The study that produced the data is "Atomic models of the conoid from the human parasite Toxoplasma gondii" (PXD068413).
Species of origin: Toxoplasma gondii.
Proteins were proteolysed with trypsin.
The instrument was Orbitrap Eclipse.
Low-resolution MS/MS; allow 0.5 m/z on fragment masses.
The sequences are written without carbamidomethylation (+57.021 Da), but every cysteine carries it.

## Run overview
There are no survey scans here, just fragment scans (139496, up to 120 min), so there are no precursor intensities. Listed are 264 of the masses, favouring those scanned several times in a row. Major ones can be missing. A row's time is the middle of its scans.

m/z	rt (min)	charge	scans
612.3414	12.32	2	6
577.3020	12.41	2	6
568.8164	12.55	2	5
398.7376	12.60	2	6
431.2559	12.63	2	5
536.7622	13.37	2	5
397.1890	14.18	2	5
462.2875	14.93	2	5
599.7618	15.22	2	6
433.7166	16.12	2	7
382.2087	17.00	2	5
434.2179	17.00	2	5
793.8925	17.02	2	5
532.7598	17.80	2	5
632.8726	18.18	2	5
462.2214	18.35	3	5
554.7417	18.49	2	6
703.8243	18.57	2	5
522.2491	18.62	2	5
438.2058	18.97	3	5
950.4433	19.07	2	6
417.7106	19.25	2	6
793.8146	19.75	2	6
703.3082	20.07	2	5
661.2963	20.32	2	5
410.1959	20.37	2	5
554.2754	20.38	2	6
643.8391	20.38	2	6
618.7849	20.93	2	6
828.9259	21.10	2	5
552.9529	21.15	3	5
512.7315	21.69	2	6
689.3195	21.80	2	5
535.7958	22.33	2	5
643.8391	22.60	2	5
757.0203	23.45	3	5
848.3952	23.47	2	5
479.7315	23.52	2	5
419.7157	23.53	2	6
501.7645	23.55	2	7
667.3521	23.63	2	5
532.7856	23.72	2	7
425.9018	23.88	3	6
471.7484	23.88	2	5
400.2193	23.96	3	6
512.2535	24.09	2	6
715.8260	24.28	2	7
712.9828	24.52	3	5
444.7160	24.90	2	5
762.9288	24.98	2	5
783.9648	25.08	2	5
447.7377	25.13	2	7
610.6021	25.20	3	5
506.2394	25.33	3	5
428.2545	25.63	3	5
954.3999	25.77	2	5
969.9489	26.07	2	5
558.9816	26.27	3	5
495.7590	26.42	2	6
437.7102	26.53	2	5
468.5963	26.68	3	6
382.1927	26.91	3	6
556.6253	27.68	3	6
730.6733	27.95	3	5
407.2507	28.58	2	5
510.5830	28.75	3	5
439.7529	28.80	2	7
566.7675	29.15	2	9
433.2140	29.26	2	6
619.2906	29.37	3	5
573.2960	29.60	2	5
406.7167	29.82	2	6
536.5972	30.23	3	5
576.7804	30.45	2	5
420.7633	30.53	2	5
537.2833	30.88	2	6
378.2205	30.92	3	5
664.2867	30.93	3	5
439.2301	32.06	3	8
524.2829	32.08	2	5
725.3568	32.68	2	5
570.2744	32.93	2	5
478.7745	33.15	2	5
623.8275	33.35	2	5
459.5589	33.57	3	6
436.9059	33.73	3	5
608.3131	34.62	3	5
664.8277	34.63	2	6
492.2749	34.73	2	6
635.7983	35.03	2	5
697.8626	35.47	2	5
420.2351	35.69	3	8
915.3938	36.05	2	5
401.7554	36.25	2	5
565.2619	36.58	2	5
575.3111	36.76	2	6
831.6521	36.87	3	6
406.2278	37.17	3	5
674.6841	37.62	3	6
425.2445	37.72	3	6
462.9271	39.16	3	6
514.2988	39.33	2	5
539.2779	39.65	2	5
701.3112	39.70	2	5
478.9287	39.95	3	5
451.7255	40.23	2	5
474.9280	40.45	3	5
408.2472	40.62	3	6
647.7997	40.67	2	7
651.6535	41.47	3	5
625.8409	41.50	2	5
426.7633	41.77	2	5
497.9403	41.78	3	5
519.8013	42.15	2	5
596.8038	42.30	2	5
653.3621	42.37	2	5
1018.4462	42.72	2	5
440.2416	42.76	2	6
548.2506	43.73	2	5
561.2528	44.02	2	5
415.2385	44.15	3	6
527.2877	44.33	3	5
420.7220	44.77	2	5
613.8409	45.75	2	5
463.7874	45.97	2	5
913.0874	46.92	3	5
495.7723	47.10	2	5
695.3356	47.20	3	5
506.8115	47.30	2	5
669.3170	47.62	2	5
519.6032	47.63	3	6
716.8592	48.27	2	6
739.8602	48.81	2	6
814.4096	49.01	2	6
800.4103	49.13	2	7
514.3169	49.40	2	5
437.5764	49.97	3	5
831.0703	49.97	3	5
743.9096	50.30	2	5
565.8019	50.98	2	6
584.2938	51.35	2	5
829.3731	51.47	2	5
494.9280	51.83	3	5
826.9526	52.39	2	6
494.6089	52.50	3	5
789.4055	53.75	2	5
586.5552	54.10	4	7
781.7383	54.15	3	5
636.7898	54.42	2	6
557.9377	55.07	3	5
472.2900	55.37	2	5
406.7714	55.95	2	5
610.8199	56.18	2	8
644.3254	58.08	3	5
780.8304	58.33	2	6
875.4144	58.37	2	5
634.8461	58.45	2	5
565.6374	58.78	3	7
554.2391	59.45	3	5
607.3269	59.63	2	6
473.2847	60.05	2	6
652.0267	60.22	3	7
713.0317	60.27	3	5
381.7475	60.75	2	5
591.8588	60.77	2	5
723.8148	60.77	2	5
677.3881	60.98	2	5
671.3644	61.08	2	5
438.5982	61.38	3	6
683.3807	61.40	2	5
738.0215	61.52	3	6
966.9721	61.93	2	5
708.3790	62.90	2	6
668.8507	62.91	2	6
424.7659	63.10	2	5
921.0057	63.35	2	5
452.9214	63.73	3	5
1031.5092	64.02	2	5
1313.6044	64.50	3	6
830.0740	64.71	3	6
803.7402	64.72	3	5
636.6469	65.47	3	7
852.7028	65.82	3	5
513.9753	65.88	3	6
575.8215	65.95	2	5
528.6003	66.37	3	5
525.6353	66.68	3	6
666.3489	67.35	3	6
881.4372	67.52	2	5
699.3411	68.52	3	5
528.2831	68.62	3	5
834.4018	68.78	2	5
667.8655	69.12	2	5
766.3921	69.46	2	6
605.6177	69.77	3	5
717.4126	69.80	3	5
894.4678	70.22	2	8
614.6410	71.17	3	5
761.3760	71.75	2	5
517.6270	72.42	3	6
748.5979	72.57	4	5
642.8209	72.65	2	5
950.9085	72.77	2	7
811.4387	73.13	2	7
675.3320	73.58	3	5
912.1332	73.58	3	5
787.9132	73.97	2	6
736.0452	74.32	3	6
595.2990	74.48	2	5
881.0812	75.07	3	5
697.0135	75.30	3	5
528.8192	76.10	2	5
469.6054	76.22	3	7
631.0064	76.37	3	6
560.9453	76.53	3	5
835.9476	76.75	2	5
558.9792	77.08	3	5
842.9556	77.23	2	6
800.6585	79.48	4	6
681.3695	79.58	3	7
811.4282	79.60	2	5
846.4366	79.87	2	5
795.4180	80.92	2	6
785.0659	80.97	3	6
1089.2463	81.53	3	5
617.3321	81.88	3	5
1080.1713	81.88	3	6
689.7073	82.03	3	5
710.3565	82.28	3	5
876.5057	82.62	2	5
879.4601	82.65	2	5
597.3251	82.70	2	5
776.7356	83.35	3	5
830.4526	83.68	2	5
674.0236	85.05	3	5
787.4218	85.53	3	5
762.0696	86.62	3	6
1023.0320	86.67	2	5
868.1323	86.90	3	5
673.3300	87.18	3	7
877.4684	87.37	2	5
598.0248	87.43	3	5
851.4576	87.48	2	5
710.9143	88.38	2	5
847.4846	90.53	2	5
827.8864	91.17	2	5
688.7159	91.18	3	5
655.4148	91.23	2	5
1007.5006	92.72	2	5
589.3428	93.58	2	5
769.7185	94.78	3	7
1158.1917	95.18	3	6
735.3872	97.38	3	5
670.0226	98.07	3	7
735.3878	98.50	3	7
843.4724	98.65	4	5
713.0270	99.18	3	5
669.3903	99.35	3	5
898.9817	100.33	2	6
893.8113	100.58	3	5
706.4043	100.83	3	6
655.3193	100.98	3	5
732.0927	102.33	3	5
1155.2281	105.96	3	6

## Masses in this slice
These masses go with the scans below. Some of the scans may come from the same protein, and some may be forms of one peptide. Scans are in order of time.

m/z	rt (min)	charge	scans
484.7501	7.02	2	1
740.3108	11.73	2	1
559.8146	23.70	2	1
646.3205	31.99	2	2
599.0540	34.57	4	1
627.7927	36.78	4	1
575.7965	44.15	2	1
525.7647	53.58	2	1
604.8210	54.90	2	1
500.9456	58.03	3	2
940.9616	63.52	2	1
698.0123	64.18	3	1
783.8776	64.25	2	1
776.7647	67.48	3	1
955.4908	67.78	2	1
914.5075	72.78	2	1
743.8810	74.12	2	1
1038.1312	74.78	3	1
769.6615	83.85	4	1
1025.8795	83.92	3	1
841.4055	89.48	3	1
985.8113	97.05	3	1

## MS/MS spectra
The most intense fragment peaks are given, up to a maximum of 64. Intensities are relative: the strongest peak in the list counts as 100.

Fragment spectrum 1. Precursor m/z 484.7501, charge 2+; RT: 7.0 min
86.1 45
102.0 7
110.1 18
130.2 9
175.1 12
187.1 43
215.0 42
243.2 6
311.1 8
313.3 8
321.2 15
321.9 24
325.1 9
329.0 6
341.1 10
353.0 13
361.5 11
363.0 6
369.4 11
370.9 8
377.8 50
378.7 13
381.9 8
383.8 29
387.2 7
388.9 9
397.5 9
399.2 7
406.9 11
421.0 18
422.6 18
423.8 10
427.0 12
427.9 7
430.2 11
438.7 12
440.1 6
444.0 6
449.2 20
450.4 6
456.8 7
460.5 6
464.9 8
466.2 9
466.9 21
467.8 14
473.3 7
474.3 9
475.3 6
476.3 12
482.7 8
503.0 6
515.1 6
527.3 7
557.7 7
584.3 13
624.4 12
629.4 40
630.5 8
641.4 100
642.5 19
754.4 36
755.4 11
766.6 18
Sequence: DVIGGQHSR
Probability correct: 0.99
Runners-up: nothing close
Protein: Uncharacterized protein (TGRH88_051660, A0A7J6JXD8)
Interpreted peaks:
ion	m/z
y1 +R	175.1
y3 +HS	399.2
y4 +Q	527.3
y5 +G	584.3
y6 +G	641.4
y6^2	321.2
y7 +I	754.4
y7^2	377.8
b2 +DV	215.0
y6-NH3	624.4
a2	187.1
immonium L/I	86.1
immonium H	110.1
y6+i	642.5
y7+i	755.4

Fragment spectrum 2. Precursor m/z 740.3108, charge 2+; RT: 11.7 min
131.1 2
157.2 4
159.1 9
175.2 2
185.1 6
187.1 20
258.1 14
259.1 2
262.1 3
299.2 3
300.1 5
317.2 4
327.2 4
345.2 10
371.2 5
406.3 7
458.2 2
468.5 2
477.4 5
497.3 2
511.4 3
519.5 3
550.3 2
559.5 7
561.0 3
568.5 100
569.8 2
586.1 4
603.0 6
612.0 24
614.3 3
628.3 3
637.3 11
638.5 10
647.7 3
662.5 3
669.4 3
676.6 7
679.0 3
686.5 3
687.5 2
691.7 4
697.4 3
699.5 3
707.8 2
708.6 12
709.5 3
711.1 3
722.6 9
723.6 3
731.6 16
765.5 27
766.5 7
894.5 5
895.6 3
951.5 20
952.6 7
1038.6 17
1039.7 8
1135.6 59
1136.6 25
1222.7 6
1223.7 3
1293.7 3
Sequence: GEASPSGEGACAGSSR
Probability correct: 0.99
Runners-up: nothing close
Protein: Synaptobrevin protein (TGME49_248100, S8G0D6)
Interpreted peaks:
ion	m/z
y1 +R	175.2
y2 +S	262.1
y4 +GS	406.3
y5 +A	477.4
y6 +C	637.3
y7 +A	708.6
y8 +G	765.5
y9 +E	894.5
y10 +G	951.5
y11 +S	1038.6
y12 +P	1135.6
y12^2	568.5
y13 +S	1222.7
y13^2	612.0
y14 +A	1293.7
b2 +GE	187.1
b3 +A	258.1
b4 +S	345.2
y1-H2O	157.2
b4-H2O	327.2
b6-H2O	511.4
b8-H2O	697.4
a2	159.1
a4	317.2
p-H2O^2	731.6
y7+i	709.5
y8+i	766.5
y9+i	895.6
y10+i	952.6
y11+i	1039.7
y12+i	1136.6
y13+i	1223.7

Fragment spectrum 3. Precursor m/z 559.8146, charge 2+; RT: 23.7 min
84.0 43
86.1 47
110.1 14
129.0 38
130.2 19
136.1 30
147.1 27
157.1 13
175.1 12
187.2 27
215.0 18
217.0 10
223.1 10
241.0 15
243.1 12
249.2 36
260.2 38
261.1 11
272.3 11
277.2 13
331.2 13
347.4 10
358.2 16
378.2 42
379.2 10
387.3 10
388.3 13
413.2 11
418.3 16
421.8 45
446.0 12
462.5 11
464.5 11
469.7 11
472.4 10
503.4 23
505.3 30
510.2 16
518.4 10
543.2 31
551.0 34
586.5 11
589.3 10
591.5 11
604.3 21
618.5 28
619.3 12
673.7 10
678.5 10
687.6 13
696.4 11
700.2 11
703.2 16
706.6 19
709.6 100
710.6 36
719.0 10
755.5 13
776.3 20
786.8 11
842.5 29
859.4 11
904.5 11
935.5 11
Sequence: LYSHLSTGLK
Probability correct: 0.99
Runners-up: nothing close
Protein: Uncharacterized protein (TGRH88_051660, A0A7J6JXD8)
Interpreted peaks:
ion	m/z
y1 +K	147.1
y2 +L	260.2
y4 +TG	418.3
y5 +S	505.3
y6 +L	618.5
y7 +H	755.5
y7^2	378.2
y8 +S	842.5
y8^2	421.8
y9^2 +Y	503.4
b2 +LY	277.2
b8	859.4
y1-H2O	129.0
a2	249.2
p-H2O^2	551.0
immonium H	110.1
immonium Y	136.1

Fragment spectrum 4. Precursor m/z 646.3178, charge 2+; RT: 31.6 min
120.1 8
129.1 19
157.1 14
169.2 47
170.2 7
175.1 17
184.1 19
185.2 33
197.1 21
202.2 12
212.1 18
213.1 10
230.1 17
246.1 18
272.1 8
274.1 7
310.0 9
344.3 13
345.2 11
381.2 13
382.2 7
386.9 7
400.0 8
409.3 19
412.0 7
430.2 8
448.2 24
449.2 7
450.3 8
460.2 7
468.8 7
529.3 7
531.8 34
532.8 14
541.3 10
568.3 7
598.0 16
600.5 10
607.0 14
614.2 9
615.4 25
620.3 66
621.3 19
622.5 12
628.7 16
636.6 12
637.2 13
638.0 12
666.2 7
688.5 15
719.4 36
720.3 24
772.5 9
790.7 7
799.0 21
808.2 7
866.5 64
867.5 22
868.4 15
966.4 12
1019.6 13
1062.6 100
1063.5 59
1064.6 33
Sequence: QTPVFVGDSGER
Probability correct: 0.99
Runners-up: nothing close
Protein: Uncharacterized protein (TGRH88_051660, A0A7J6JXD8)
Interpreted peaks:
ion	m/z
y1 +R	175.1
y4 +SGE	448.2
y6 +GD	620.3
y7 +V	719.4
y8 +F	866.5
y10 +PV	1062.6
y10^2	531.8
b2 +QT	230.1
y1-H2O	157.1
y3-NH3	344.3
y4-H2O	430.2
b2-H2O	212.1
b4-NH3	409.3
a2	202.2
p-H2O^2	637.2
immonium F	120.1
y4+i	449.2
y6+i	621.3
y8+i	867.5
y10+i	1063.5

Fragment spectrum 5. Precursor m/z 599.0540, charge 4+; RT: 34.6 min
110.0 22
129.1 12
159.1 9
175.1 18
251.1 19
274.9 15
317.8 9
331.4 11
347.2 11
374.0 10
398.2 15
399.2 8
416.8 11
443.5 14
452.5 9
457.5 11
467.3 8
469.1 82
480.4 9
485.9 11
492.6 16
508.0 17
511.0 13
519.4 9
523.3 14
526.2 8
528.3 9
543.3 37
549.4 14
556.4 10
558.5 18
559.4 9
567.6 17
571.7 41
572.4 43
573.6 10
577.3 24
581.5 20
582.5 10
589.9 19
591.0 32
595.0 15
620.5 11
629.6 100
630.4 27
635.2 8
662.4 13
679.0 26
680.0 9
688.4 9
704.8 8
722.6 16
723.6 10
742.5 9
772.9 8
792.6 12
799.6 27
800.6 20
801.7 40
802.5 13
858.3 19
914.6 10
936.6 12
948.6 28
Sequence: QYHHLLGTSVDGAEVRPADATR
Probability correct: 0.99
Runners-up: nothing close
Protein: Synaptobrevin protein (TGME49_248100, S8G0D6)
Interpreted peaks:
ion	m/z
y1 +R	175.1
y3 +AT	347.2
y9^2	508.0
y10^2 +A	543.3
y11^2 +G	571.7
y12^2 +D	629.6
y13^2 +V	679.0
y14^2 +S	722.6
y15^2 +T	772.9
y16^2 +G	801.7
y17^2 +L	858.3
y18^2 +L	914.6
b9^2	519.4
immonium H	110.0

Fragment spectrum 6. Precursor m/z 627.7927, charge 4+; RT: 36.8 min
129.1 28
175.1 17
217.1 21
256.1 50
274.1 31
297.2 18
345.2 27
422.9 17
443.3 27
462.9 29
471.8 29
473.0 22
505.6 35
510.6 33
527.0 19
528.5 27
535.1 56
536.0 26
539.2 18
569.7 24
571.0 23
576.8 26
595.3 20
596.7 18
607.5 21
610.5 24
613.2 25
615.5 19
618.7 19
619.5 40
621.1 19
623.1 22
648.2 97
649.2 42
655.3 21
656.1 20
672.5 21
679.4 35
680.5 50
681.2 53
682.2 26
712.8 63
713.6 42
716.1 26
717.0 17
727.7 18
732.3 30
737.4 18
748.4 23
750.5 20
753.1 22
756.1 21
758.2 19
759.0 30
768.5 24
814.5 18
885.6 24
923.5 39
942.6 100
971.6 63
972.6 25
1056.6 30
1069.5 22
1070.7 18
Sequence: GSEVPPPPKDFGCAPSHSEEVER
Probability correct: 0.99
Runners-up: nothing close
Protein: SAG-related sequence SRS44 (SRS44, S8EZL1)
Interpreted peaks:
ion	m/z
y1 +R	175.1
y6	748.4
y7 +H	885.6
y7^2	443.3
y9 +PS	1069.5
y10^2 +A	571.0
y12^2 +GC	679.4
y13^2 +F	753.1
y17^2	971.6
y17^3	648.2
y18^3 +P	680.5
y19^3 +P	712.8
b3 +GSE	274.1
b3-H2O	256.1
a4	345.2
y9+i	1070.7

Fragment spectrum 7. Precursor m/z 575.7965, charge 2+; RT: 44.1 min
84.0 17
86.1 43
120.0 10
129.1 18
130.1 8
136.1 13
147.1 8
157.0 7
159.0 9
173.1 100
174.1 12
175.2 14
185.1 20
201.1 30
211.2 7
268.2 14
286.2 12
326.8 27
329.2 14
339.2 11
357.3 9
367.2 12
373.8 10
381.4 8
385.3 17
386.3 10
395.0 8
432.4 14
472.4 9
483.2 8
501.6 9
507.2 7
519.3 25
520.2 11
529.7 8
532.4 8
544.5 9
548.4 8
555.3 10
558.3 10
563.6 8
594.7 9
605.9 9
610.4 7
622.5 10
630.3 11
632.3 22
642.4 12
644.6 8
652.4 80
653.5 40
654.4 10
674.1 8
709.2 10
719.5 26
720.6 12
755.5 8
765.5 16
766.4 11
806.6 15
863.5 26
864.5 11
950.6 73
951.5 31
Sequence: SLSGSSISAWR
Probability correct: 0.99
Runners-up: nothing close
Protein: Uncharacterized protein (TGRH88_051660, A0A7J6JXD8)
Interpreted peaks:
ion	m/z
y1 +R	175.2
y7	806.6
y8 +G	863.5
y9 +S	950.6
y10^2 +L	532.4
b2 +SL	201.1
y1-H2O	157.0
y7-H2O^2	395.0
a2	173.1
y4 or b6	519.3
b7 or y5	632.3
y6 or b8	719.5
immonium L/I	86.1
immonium W	159.0
y8+i	864.5
y9+i	951.5

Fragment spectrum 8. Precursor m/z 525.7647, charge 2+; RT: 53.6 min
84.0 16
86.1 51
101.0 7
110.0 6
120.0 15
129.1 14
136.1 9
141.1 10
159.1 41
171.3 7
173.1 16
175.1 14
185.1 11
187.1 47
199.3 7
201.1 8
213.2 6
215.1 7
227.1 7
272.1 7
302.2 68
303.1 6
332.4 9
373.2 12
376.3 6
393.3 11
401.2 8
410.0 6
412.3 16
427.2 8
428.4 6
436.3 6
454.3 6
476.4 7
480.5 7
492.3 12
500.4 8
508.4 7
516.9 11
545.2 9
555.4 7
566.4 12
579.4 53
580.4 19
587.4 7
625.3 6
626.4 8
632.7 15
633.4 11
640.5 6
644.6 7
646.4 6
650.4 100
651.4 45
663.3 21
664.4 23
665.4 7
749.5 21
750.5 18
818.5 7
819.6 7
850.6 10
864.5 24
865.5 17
Sequence: DADVASVFAR
Probability correct: 0.99
Runners-up: nothing close
Protein: Uncharacterized protein (TGRH88_051660, A0A7J6JXD8)
Interpreted peaks:
ion	m/z
y1 +R	175.1
y3 +FA	393.3
y4 +V	492.3
y5 +S	579.4
y6 +A	650.4
y7 +V	749.5
y8 +D	864.5
b2 +DA	187.1
b3 +D	302.2
b4 +V	401.2
y3-NH3	376.3
y6-NH3	633.4
b5-H2O	454.3
b7-H2O	640.5
a2	159.1
a4	373.2
p-H2O^2	516.9
immonium F	120.0
y5+i	580.4
y6+i	651.4

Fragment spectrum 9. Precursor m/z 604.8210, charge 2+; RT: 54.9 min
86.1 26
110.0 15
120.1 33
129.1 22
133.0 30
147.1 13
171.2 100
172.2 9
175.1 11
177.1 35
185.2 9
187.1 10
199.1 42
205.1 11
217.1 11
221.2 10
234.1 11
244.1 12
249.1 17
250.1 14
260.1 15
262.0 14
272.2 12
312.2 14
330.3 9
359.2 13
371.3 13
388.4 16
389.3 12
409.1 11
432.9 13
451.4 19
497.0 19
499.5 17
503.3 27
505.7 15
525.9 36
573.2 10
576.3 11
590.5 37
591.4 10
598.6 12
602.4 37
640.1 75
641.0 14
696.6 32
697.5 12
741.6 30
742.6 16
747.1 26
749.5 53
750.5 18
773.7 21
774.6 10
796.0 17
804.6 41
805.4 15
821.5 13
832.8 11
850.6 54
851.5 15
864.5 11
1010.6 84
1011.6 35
Sequence: VVCTFVDQLK
Probability correct: 0.99
Runners-up: nothing close
Protein: Uncharacterized protein (TGRH88_051660, A0A7J6JXD8)
Interpreted peaks:
ion	m/z
y1 +K	147.1
y2 +L	260.1
y3 +Q	388.4
y4 +D	503.3
y5 +V	602.4
y6 +F	749.5
y7 +T	850.6
y8 +C	1010.6
b2 +VV	199.1
b3 +C	359.2
b7	821.5
y1-H2O	129.1
y3-NH3	371.3
a2	171.2
immonium L/I	86.1
immonium F	120.1
y6+i	750.5
y7+i	851.5
y8+i	1011.6

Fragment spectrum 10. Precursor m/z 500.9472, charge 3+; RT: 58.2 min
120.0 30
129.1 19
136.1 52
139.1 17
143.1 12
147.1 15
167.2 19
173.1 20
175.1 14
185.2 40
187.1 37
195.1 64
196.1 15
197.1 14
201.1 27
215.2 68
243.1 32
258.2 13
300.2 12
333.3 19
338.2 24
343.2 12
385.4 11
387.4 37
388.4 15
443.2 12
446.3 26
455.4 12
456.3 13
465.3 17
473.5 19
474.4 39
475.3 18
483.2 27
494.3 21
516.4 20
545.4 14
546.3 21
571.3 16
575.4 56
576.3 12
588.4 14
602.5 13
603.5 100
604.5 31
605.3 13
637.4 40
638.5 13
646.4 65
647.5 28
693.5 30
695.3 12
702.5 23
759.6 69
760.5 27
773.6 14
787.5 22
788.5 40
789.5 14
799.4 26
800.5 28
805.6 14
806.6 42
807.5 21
Sequence: VEKELEAVSEIVR
Probability correct: 0.99
Runners-up: nothing close
Protein: Synaptobrevin protein (TGME49_248100, S8G0D6)
Interpreted peaks:
ion	m/z
y1 +R	175.1
y3 +IV	387.4
y4 +E	516.4
y5 +S	603.5
y6 +V	702.5
y7 +A	773.6
b7	799.4
y5+i	604.5

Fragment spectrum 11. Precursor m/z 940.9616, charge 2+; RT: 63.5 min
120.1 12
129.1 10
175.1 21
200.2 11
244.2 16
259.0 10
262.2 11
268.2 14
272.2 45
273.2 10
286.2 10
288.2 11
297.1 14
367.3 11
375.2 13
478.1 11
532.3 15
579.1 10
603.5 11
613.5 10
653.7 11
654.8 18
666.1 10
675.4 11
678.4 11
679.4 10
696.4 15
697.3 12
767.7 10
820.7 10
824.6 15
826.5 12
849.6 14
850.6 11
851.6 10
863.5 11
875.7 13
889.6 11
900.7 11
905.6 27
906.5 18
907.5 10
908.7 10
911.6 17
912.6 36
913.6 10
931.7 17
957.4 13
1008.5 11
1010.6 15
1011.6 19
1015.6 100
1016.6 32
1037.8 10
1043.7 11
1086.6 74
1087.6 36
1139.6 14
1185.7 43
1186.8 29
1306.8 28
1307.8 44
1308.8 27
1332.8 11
Sequence: AFSENFVAPENTTLQGR
Probability correct: 0.99
Runners-up: nothing close
Protein: Transmembrane protein (TGME49_319640, S8GSD7)
Interpreted peaks:
ion	m/z
y1 +R	175.1
y6	675.4
y9 +PEN	1015.6
y10 +A	1086.6
y11 +V	1185.7
y12 +F	1332.8
y16^2	905.6
b6	696.4
b12	1307.8
b3-H2O	288.2
b5-NH3	532.3
b6-H2O	678.4
immonium F	120.1
y9+i	1016.6
y10+i	1087.6
y11+i	1186.8
b12+i	1308.8

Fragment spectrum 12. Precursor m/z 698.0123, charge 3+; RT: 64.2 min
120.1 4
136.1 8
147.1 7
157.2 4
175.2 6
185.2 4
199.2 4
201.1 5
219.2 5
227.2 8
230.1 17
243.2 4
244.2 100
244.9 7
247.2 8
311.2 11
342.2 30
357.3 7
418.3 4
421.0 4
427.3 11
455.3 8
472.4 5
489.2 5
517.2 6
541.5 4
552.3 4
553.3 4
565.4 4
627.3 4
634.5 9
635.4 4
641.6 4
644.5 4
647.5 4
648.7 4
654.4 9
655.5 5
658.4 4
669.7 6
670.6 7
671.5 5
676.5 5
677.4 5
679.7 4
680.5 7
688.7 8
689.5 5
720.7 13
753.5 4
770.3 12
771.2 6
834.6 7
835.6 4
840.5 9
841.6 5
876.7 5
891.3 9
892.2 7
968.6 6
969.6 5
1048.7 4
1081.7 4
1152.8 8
Sequence: YM[+15.9949]LEVTGEALQSVHVENR via the M+1 peak
Probability correct: 0.99
Runners-up: nothing close
Protein: Uncharacterized protein (TGRH88_051660, A0A7J6JXD8)
Interpreted peaks:
ion	m/z
y1 +R	175.2
y3 +EN	418.3
y4 +V	517.2
y5 +H	654.4
y7 +SV	840.5
y8 +Q	968.6
y9 +L	1081.7
y9^2	541.5
y10 +A	1152.8
y11^2 +E	641.6
y13^2 +TG	720.7
y14^2 +V	770.3
y15^2 +E	834.6
y16^2 +L	891.3
b2 +YM[+15.9949]	311.2
y1-H2O	157.2
b5-H2O	634.5
immonium Y	136.1
b5-H2O+i	635.4
y7+i	841.6

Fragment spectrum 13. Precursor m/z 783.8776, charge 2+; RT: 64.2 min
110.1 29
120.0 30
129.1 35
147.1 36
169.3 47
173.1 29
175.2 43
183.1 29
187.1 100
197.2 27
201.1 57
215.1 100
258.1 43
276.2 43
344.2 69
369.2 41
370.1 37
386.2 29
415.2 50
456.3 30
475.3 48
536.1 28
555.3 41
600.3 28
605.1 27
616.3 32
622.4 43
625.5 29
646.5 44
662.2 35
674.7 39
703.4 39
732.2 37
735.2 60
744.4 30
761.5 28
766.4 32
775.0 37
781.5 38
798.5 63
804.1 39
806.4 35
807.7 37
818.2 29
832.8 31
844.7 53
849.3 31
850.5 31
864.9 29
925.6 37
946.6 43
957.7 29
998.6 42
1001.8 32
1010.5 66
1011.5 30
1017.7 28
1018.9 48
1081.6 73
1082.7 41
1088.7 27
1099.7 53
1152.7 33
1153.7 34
Sequence: DVEAAAGM[+15.9949]ALFAQEK
Probability correct: 0.99
Runners-up: nothing close
Protein: Uncharacterized protein (TGRH88_051660, A0A7J6JXD8)
Interpreted peaks:
ion	m/z
y1 +K	147.1
y2 +E	276.2
y4 +AQ	475.3
y5 +F	622.4
y7 +AL	806.4
y9 +GM[+15.9949]	1010.5
y10 +A	1081.6
y11 +A	1152.7
b2 +DV	215.1
b3 +E	344.2
b4 +A	415.2
b8	761.5
y1-H2O	129.1
y3-H2O	386.2
b2-H2O	197.2
b8-NH3	744.4
a2	187.1
p-H2O^2	775.0
immonium F	120.0
y9+i	1011.5
y10+i	1082.7

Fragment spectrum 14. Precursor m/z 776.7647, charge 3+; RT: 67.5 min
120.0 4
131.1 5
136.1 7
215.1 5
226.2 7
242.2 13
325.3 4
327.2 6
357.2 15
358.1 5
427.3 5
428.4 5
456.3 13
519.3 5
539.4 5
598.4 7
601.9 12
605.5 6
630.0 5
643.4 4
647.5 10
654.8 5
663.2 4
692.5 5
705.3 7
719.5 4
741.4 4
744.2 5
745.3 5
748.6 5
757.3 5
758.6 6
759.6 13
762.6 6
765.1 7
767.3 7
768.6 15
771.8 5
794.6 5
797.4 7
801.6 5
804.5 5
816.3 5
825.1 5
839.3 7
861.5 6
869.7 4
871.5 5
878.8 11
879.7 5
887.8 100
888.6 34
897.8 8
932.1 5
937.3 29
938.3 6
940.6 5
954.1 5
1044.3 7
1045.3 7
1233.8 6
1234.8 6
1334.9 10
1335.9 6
Sequence: LQDVVPGATLTGTTLVDKGSVTR
Probability correct: 0.99
Runners-up: nothing close
Protein: SAG-related sequence SRS44 (SRS44, S8EZL1)
Interpreted peaks:
ion	m/z
y5	519.3
y6 +K	647.5
y8 +VD	861.5
y12	1233.8
y13 +T	1334.9
y18^2	887.8
y19^2 +V	937.3
y21^2 +DV	1044.3
b2 +LQ	242.2
b3 +D	357.2
b4 +V	456.3
y18-H2O^2	878.8
b7-NH3	692.5
b11-H2O^2	539.4
b3+i	358.1
y12+i	1234.8
y13+i	1335.9

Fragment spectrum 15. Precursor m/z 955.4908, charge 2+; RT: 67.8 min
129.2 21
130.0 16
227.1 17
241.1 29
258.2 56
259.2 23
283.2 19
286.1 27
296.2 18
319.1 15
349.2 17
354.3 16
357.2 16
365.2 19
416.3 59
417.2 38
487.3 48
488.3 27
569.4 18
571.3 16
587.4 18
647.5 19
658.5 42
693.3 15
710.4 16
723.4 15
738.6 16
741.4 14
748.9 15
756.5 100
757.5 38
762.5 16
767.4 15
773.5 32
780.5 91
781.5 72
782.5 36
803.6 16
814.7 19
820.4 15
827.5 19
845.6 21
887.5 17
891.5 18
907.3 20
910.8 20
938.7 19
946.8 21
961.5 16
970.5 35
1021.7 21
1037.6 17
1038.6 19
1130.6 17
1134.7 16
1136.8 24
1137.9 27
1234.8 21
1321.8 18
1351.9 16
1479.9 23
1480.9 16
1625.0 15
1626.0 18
Sequence: unknown

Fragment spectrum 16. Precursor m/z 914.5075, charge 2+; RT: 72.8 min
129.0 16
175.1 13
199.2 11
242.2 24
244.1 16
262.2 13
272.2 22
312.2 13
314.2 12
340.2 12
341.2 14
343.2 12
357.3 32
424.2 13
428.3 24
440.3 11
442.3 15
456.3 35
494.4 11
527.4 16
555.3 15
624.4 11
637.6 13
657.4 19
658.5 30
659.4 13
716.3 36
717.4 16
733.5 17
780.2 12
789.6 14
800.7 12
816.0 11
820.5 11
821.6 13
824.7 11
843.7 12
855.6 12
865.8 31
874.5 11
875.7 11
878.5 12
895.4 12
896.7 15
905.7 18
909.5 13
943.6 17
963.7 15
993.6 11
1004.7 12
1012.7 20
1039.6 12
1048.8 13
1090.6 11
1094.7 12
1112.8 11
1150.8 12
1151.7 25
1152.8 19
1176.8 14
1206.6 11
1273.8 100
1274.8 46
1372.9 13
Against scan 14, the neutral mass is about 500.27 Da lighter. The peaks in common include that scan's b2, b3 and b4. Shifted by that mass, divided by the ion's charge: that scan's y12 to 733.5 (y7 here), y18^2 to 637.6 (y13^2 here).
Sequence: LQDVVPGATLTGTTLVDK
Probability correct: 0.99
Runners-up: nothing close
Protein: SAG-related sequence SRS44 (SRS44, S8EZL1)
Interpreted peaks:
ion	m/z
y2 +DK	262.2
y7	733.5
y10 +TLT	1048.8
y12 +GA	1176.8
y13 +P	1273.8
y13^2	637.6
y14 +V	1372.9
b2 +LQ	242.2
b3 +D	357.3
b4 +V	456.3
b5 +V	555.3
y3-H2O	343.2
y6-H2O	658.5
b3-NH3	340.2
a4	428.3
a5	527.4
a6	624.4
p-H2O^2	905.7
y6-H2O+i	659.4
y13+i	1274.8

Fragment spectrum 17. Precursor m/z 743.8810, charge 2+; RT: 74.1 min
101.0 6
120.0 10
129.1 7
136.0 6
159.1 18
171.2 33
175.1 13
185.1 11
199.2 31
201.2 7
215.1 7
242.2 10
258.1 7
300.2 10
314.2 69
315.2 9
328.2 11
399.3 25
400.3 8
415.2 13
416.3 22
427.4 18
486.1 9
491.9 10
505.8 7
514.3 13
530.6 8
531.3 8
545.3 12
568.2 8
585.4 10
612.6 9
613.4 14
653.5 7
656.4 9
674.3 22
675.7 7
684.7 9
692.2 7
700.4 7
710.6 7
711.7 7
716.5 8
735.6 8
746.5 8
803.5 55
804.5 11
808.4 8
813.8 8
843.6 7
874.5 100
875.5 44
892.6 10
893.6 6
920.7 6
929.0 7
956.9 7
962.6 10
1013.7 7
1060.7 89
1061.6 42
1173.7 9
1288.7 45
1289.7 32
Sequence: VVDLWAEEEQLR
Probability correct: 0.99
Runners-up: nothing close
Protein: Uncharacterized protein (TGRH88_051660, A0A7J6JXD8)
Interpreted peaks:
ion	m/z
y1 +R	175.1
y3 +QL	416.3
y4 +E	545.3
y5 +E	674.3
y6 +E	803.5
y7 +A	874.5
y8 +W	1060.7
y9 +L	1173.7
y10 +D	1288.7
b2 +VV	199.2
b3 +D	314.2
b4 +L	427.4
b5 +W	613.4
y5-H2O	656.4
a2	171.2
a5	585.4
a4 or y3-NH3	399.3
immonium W	159.1
y6+i	804.5
y7+i	875.5
y8+i	1061.6
y10+i	1289.7

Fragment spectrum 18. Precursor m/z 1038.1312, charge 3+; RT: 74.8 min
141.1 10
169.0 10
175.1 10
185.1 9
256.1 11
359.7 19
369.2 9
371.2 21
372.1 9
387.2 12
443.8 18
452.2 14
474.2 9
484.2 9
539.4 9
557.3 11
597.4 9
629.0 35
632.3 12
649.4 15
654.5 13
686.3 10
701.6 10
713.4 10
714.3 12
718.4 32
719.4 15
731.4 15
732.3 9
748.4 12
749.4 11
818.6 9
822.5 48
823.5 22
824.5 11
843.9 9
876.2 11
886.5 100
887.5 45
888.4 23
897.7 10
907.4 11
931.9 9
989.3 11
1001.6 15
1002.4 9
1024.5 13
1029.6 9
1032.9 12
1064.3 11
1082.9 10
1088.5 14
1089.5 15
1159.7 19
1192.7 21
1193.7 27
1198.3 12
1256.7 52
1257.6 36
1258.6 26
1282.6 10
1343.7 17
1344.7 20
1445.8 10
Sequence: GNESNFVSSSGFSPLSATSPASDPAPM[+15.9949]SPDR
Probability correct: 0.90
Runners-up: nothing close
Protein: Uncharacterized protein (TGRH88_051660, A0A7J6JXD8)
Interpreted peaks:
ion	m/z
y1 +R	175.1
y3 +PD	387.2
y4 +S	474.2
y6 +PM[+15.9949]	718.4
y8 +PA	886.5
y8^2	443.8
y9 +D	1001.6
y10 +S	1088.5
y11 +A	1159.7
y12 +P	1256.7
y12^2	629.0
y13 +S	1343.7
y18^2	907.4
b6	649.4
b7 +V	748.4
b25^2	1198.3
y3-H2O	369.2
b4-NH3	371.2
b5-H2O	484.2
b6-NH3	632.3
b7-NH3	731.4
b13-H2O	1282.6
y6+i	719.4
y8+i	887.5
y9+i	1002.4
y12+i	1257.6

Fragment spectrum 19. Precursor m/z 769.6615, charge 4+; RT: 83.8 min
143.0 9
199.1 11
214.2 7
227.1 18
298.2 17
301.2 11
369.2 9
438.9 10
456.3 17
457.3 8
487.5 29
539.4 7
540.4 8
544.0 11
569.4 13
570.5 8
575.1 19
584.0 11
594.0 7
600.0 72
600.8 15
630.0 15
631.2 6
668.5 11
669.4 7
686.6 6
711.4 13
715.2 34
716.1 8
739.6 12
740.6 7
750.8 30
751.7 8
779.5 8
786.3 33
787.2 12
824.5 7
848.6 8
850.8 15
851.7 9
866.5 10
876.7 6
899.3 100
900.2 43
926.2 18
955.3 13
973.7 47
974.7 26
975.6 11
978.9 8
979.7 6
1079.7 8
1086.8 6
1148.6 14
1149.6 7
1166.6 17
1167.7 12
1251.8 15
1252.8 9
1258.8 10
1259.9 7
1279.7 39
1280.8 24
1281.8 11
Sequence: AAASPPRDPTDSLPEAAGLGDIPHAVLPLAR
Probability correct: 0.99
Runners-up: nothing close
Protein: Uncharacterized protein (TGRH88_051660, A0A7J6JXD8)
Interpreted peaks:
ion	m/z
y4	456.3
y5 +L	569.4
y6 +V	668.5
y7 +A	739.6
y8 +H	876.7
y8^2	438.9
y9 +P	973.7
y9^2	487.5
y10 +I	1086.8
y10^2	544.0
y12 +GD	1258.8
y12^2	630.0
y13^2 +L	686.6
y14^2 +G	715.2
y15^2 +A	750.8
y16^2 +A	786.3
y17^2 +E	850.8
y18^2 +P	899.3
y18^3	600.0
y27^3	926.2
y29^3 +AS	978.9
b2 +AA	143.0
b3 +A	214.2
b4 +S	301.2
b11	1079.7
b11^2	540.4
b12 +S	1166.6
b12^2	584.0
b13 +L	1279.7
b17^2	824.5
b12-H2O	1148.6
y7+i	740.6
y9+i	974.7
b12+i	1167.7
y12+i	1259.9
b13+i	1280.8

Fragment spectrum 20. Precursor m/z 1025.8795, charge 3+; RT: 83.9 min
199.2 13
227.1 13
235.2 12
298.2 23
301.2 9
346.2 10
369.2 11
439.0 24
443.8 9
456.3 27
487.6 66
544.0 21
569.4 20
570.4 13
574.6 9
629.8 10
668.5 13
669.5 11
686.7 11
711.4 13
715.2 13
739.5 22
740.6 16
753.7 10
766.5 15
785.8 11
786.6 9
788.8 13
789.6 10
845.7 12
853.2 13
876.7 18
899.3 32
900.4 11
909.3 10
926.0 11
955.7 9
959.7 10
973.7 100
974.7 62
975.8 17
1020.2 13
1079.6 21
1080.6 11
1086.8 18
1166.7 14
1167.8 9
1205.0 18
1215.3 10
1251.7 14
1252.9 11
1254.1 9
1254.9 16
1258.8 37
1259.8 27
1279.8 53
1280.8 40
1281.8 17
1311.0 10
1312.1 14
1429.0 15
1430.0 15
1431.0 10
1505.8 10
Same neutral mass as scan 19, in a different charge state and at about the same time. Shared peaks include that scan's y9^2, y10, y10^2, y12, y13^2, y14^2, y18^2 and y27^3.
Sequence: AAASPPRDPTDSLPEAAGLGDIPHAVLPLAR
Probability correct: 0.99
Runners-up: nothing close
Protein: Uncharacterized protein (TGRH88_051660, A0A7J6JXD8)
Interpreted peaks:
ion	m/z
y4	456.3
y5 +L	569.4
y6 +V	668.5
y7 +A	739.5
y8 +H	876.7
y8^2	439.0
y9 +P	973.7
y9^2	487.6
y10 +I	1086.8
y10^2	544.0
y12 +GD	1258.8
y13^2 +L	686.7
y14 +G	1429.0
y14^2	715.2
y18^2	899.3
y27^3	926.0
b4	301.2
b8	766.5
b11 +PTD	1079.6
b12 +S	1166.7
b13 +L	1279.8
b15 +PE	1505.8
b15^2	753.7
b18^2 +AAG	853.2
b25^2	1205.0
b26^2 +V	1254.1
b27^2 +L	1311.0
a13	1251.7
y19^2 or y9-H2O	955.7
p-H2O^3	1020.2
y9+i	974.7
b11+i	1080.6
b12+i	1167.8
y12+i	1259.8
b13+i	1280.8
y14+i	1430.0

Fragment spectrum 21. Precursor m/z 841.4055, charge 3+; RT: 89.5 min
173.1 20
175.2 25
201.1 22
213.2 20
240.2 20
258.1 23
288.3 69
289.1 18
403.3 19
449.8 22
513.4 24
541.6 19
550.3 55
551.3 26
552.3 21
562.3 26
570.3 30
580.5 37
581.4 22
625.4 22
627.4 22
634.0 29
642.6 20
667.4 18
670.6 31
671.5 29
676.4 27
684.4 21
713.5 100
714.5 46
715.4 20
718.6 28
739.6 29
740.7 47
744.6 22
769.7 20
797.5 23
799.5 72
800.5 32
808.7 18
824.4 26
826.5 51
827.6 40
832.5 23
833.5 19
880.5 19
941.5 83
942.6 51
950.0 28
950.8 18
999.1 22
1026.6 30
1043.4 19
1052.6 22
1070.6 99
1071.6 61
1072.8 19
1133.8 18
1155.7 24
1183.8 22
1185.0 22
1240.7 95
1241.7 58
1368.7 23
Sequence: SLGPPQSCAQQQGLEDLYFDLR
Probability correct: 0.99
Runners-up: nothing close
Protein: Uncharacterized protein (TGRH88_051660, A0A7J6JXD8)
Interpreted peaks:
ion	m/z
y1 +R	175.2
y2 +L	288.3
y3 +D	403.3
y4 +F	550.3
y5 +Y	713.5
y6 +L	826.5
y7 +D	941.5
y8 +E	1070.6
y9 +L	1183.8
y10 +G	1240.7
y11 +Q	1368.7
b2 +SL	201.1
b3 +G	258.1
b6 +PPQ	580.5
b7 +S	667.4
b10 +CAQ	1026.6
b13^2 +QQG	670.6
y8-H2O	1052.6
b3-H2O	240.2
b6-H2O	562.3
b9-H2O	880.5
a8	799.5
y4+i	551.3
y5+i	714.5
y7+i	942.6
y8+i	1071.6
y10+i	1241.7

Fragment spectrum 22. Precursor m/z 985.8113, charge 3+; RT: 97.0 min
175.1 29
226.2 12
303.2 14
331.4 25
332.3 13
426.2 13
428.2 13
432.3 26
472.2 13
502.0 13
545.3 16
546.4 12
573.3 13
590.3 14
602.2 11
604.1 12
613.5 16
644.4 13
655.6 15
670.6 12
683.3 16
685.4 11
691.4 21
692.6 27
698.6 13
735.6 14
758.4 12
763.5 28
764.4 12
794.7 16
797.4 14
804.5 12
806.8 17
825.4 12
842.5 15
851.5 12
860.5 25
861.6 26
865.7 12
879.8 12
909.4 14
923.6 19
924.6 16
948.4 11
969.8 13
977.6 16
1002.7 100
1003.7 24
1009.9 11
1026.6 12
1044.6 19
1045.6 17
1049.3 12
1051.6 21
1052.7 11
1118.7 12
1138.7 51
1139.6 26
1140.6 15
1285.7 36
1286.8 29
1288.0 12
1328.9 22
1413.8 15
Sequence: M[+15.9949]PGGLTSSLPSPVCAAQFSQCAFLTGVR
Probability correct: 0.99
Runners-up: nothing close
Protein: SAG-related sequence SRS44 (SRS44, S8EZL1)
Interpreted peaks:
ion	m/z
y1 +R	175.1
y3 +GV	331.4
y4 +T	432.3
y6 +FL	692.6
y7 +A	763.5
y8 +C	923.6
y9 +Q	1051.6
y10 +S	1138.7
y11 +F	1285.7
y12 +Q	1413.8
b5	472.2
b6 +T	573.3
b9 +SSL	860.5
b11 +PS	1044.6
b18^2	909.4
b9-H2O	842.5
b11-H2O	1026.6
a6 or y5	545.3
y7+i	764.4
y9+i	1052.7
y10+i	1139.6
y11+i	1286.8

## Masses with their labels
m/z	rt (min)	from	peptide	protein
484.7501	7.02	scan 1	DVIGGQHSR	Uncharacterized protein (A0A7J6JXD8)
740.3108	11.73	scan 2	GEASPSGEGACAGSSR	Synaptobrevin protein (S8G0D6)
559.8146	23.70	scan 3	LYSHLSTGLK	Uncharacterized protein (A0A7J6JXD8)
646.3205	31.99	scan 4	QTPVFVGDSGER	Uncharacterized protein (A0A7J6JXD8)
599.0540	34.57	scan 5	QYHHLLGTSVDGAEVRPADATR	Synaptobrevin protein (S8G0D6)
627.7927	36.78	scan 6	GSEVPPPPKDFGCAPSHSEEVER	SRS44
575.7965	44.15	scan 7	SLSGSSISAWR	Uncharacterized protein (A0A7J6JXD8)
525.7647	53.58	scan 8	DADVASVFAR	Uncharacterized protein (A0A7J6JXD8)
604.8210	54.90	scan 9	VVCTFVDQLK	Uncharacterized protein (A0A7J6JXD8)
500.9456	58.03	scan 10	VEKELEAVSEIVR	Synaptobrevin protein (S8G0D6)
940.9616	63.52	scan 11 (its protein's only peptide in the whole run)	AFSENFVAPENTTLQGR	Transmembrane protein (S8GSD7) (rests on one peptide)
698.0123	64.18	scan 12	YM[+15.9949]LEVTGEALQSVHVENR via the M+1 peak	Uncharacterized protein (A0A7J6JXD8)
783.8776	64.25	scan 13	DVEAAAGM[+15.9949]ALFAQEK	Uncharacterized protein (A0A7J6JXD8)
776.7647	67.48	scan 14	LQDVVPGATLTGTTLVDKGSVTR	SRS44
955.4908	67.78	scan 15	unlabelled	-
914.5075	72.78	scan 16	LQDVVPGATLTGTTLVDK	SRS44
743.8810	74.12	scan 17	VVDLWAEEEQLR	Uncharacterized protein (A0A7J6JXD8)
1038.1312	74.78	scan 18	GNESNFVSSSGFSPLSATSPASDPAPM[+15.9949]SPDR	Uncharacterized protein (A0A7J6JXD8)
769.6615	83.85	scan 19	AAASPPRDPTDSLPEAAGLGDIPHAVLPLAR	Uncharacterized protein (A0A7J6JXD8)
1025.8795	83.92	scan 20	AAASPPRDPTDSLPEAAGLGDIPHAVLPLAR	Uncharacterized protein (A0A7J6JXD8)
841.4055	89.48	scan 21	SLGPPQSCAQQQGLEDLYFDLR	Uncharacterized protein (A0A7J6JXD8)
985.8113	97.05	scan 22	M[+15.9949]PGGLTSSLPSPVCAAQFSQCAFLTGVR	SRS44

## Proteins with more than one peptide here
- Scans 1, 3, 4, 7, 8, 9, 12, 13, 17, 18, 19, 20 and 21: 12 peptides of Uncharacterized protein (TGRH88_051660, A0A7J6JXD8). These scans cover residues 48-58, 250-258, 276-302, 455-464, 470-481, 541-580, 628-668, 741-750 and 798-828 of its 1086 residues.
- Scans 2, 5 and 10: 3 peptides of Synaptobrevin protein (TGME49_248100, S8G0D6). These scans cover residues 6-21, 126-147 and 170-182 of its 262 residues.
- Scans 6, 14, 16 and 22: 4 peptides of SAG-related sequence SRS44 (SRS44, S8EZL1). These scans cover residues 447-469, 1412-1439 and 1840-1862 of its 2451 residues.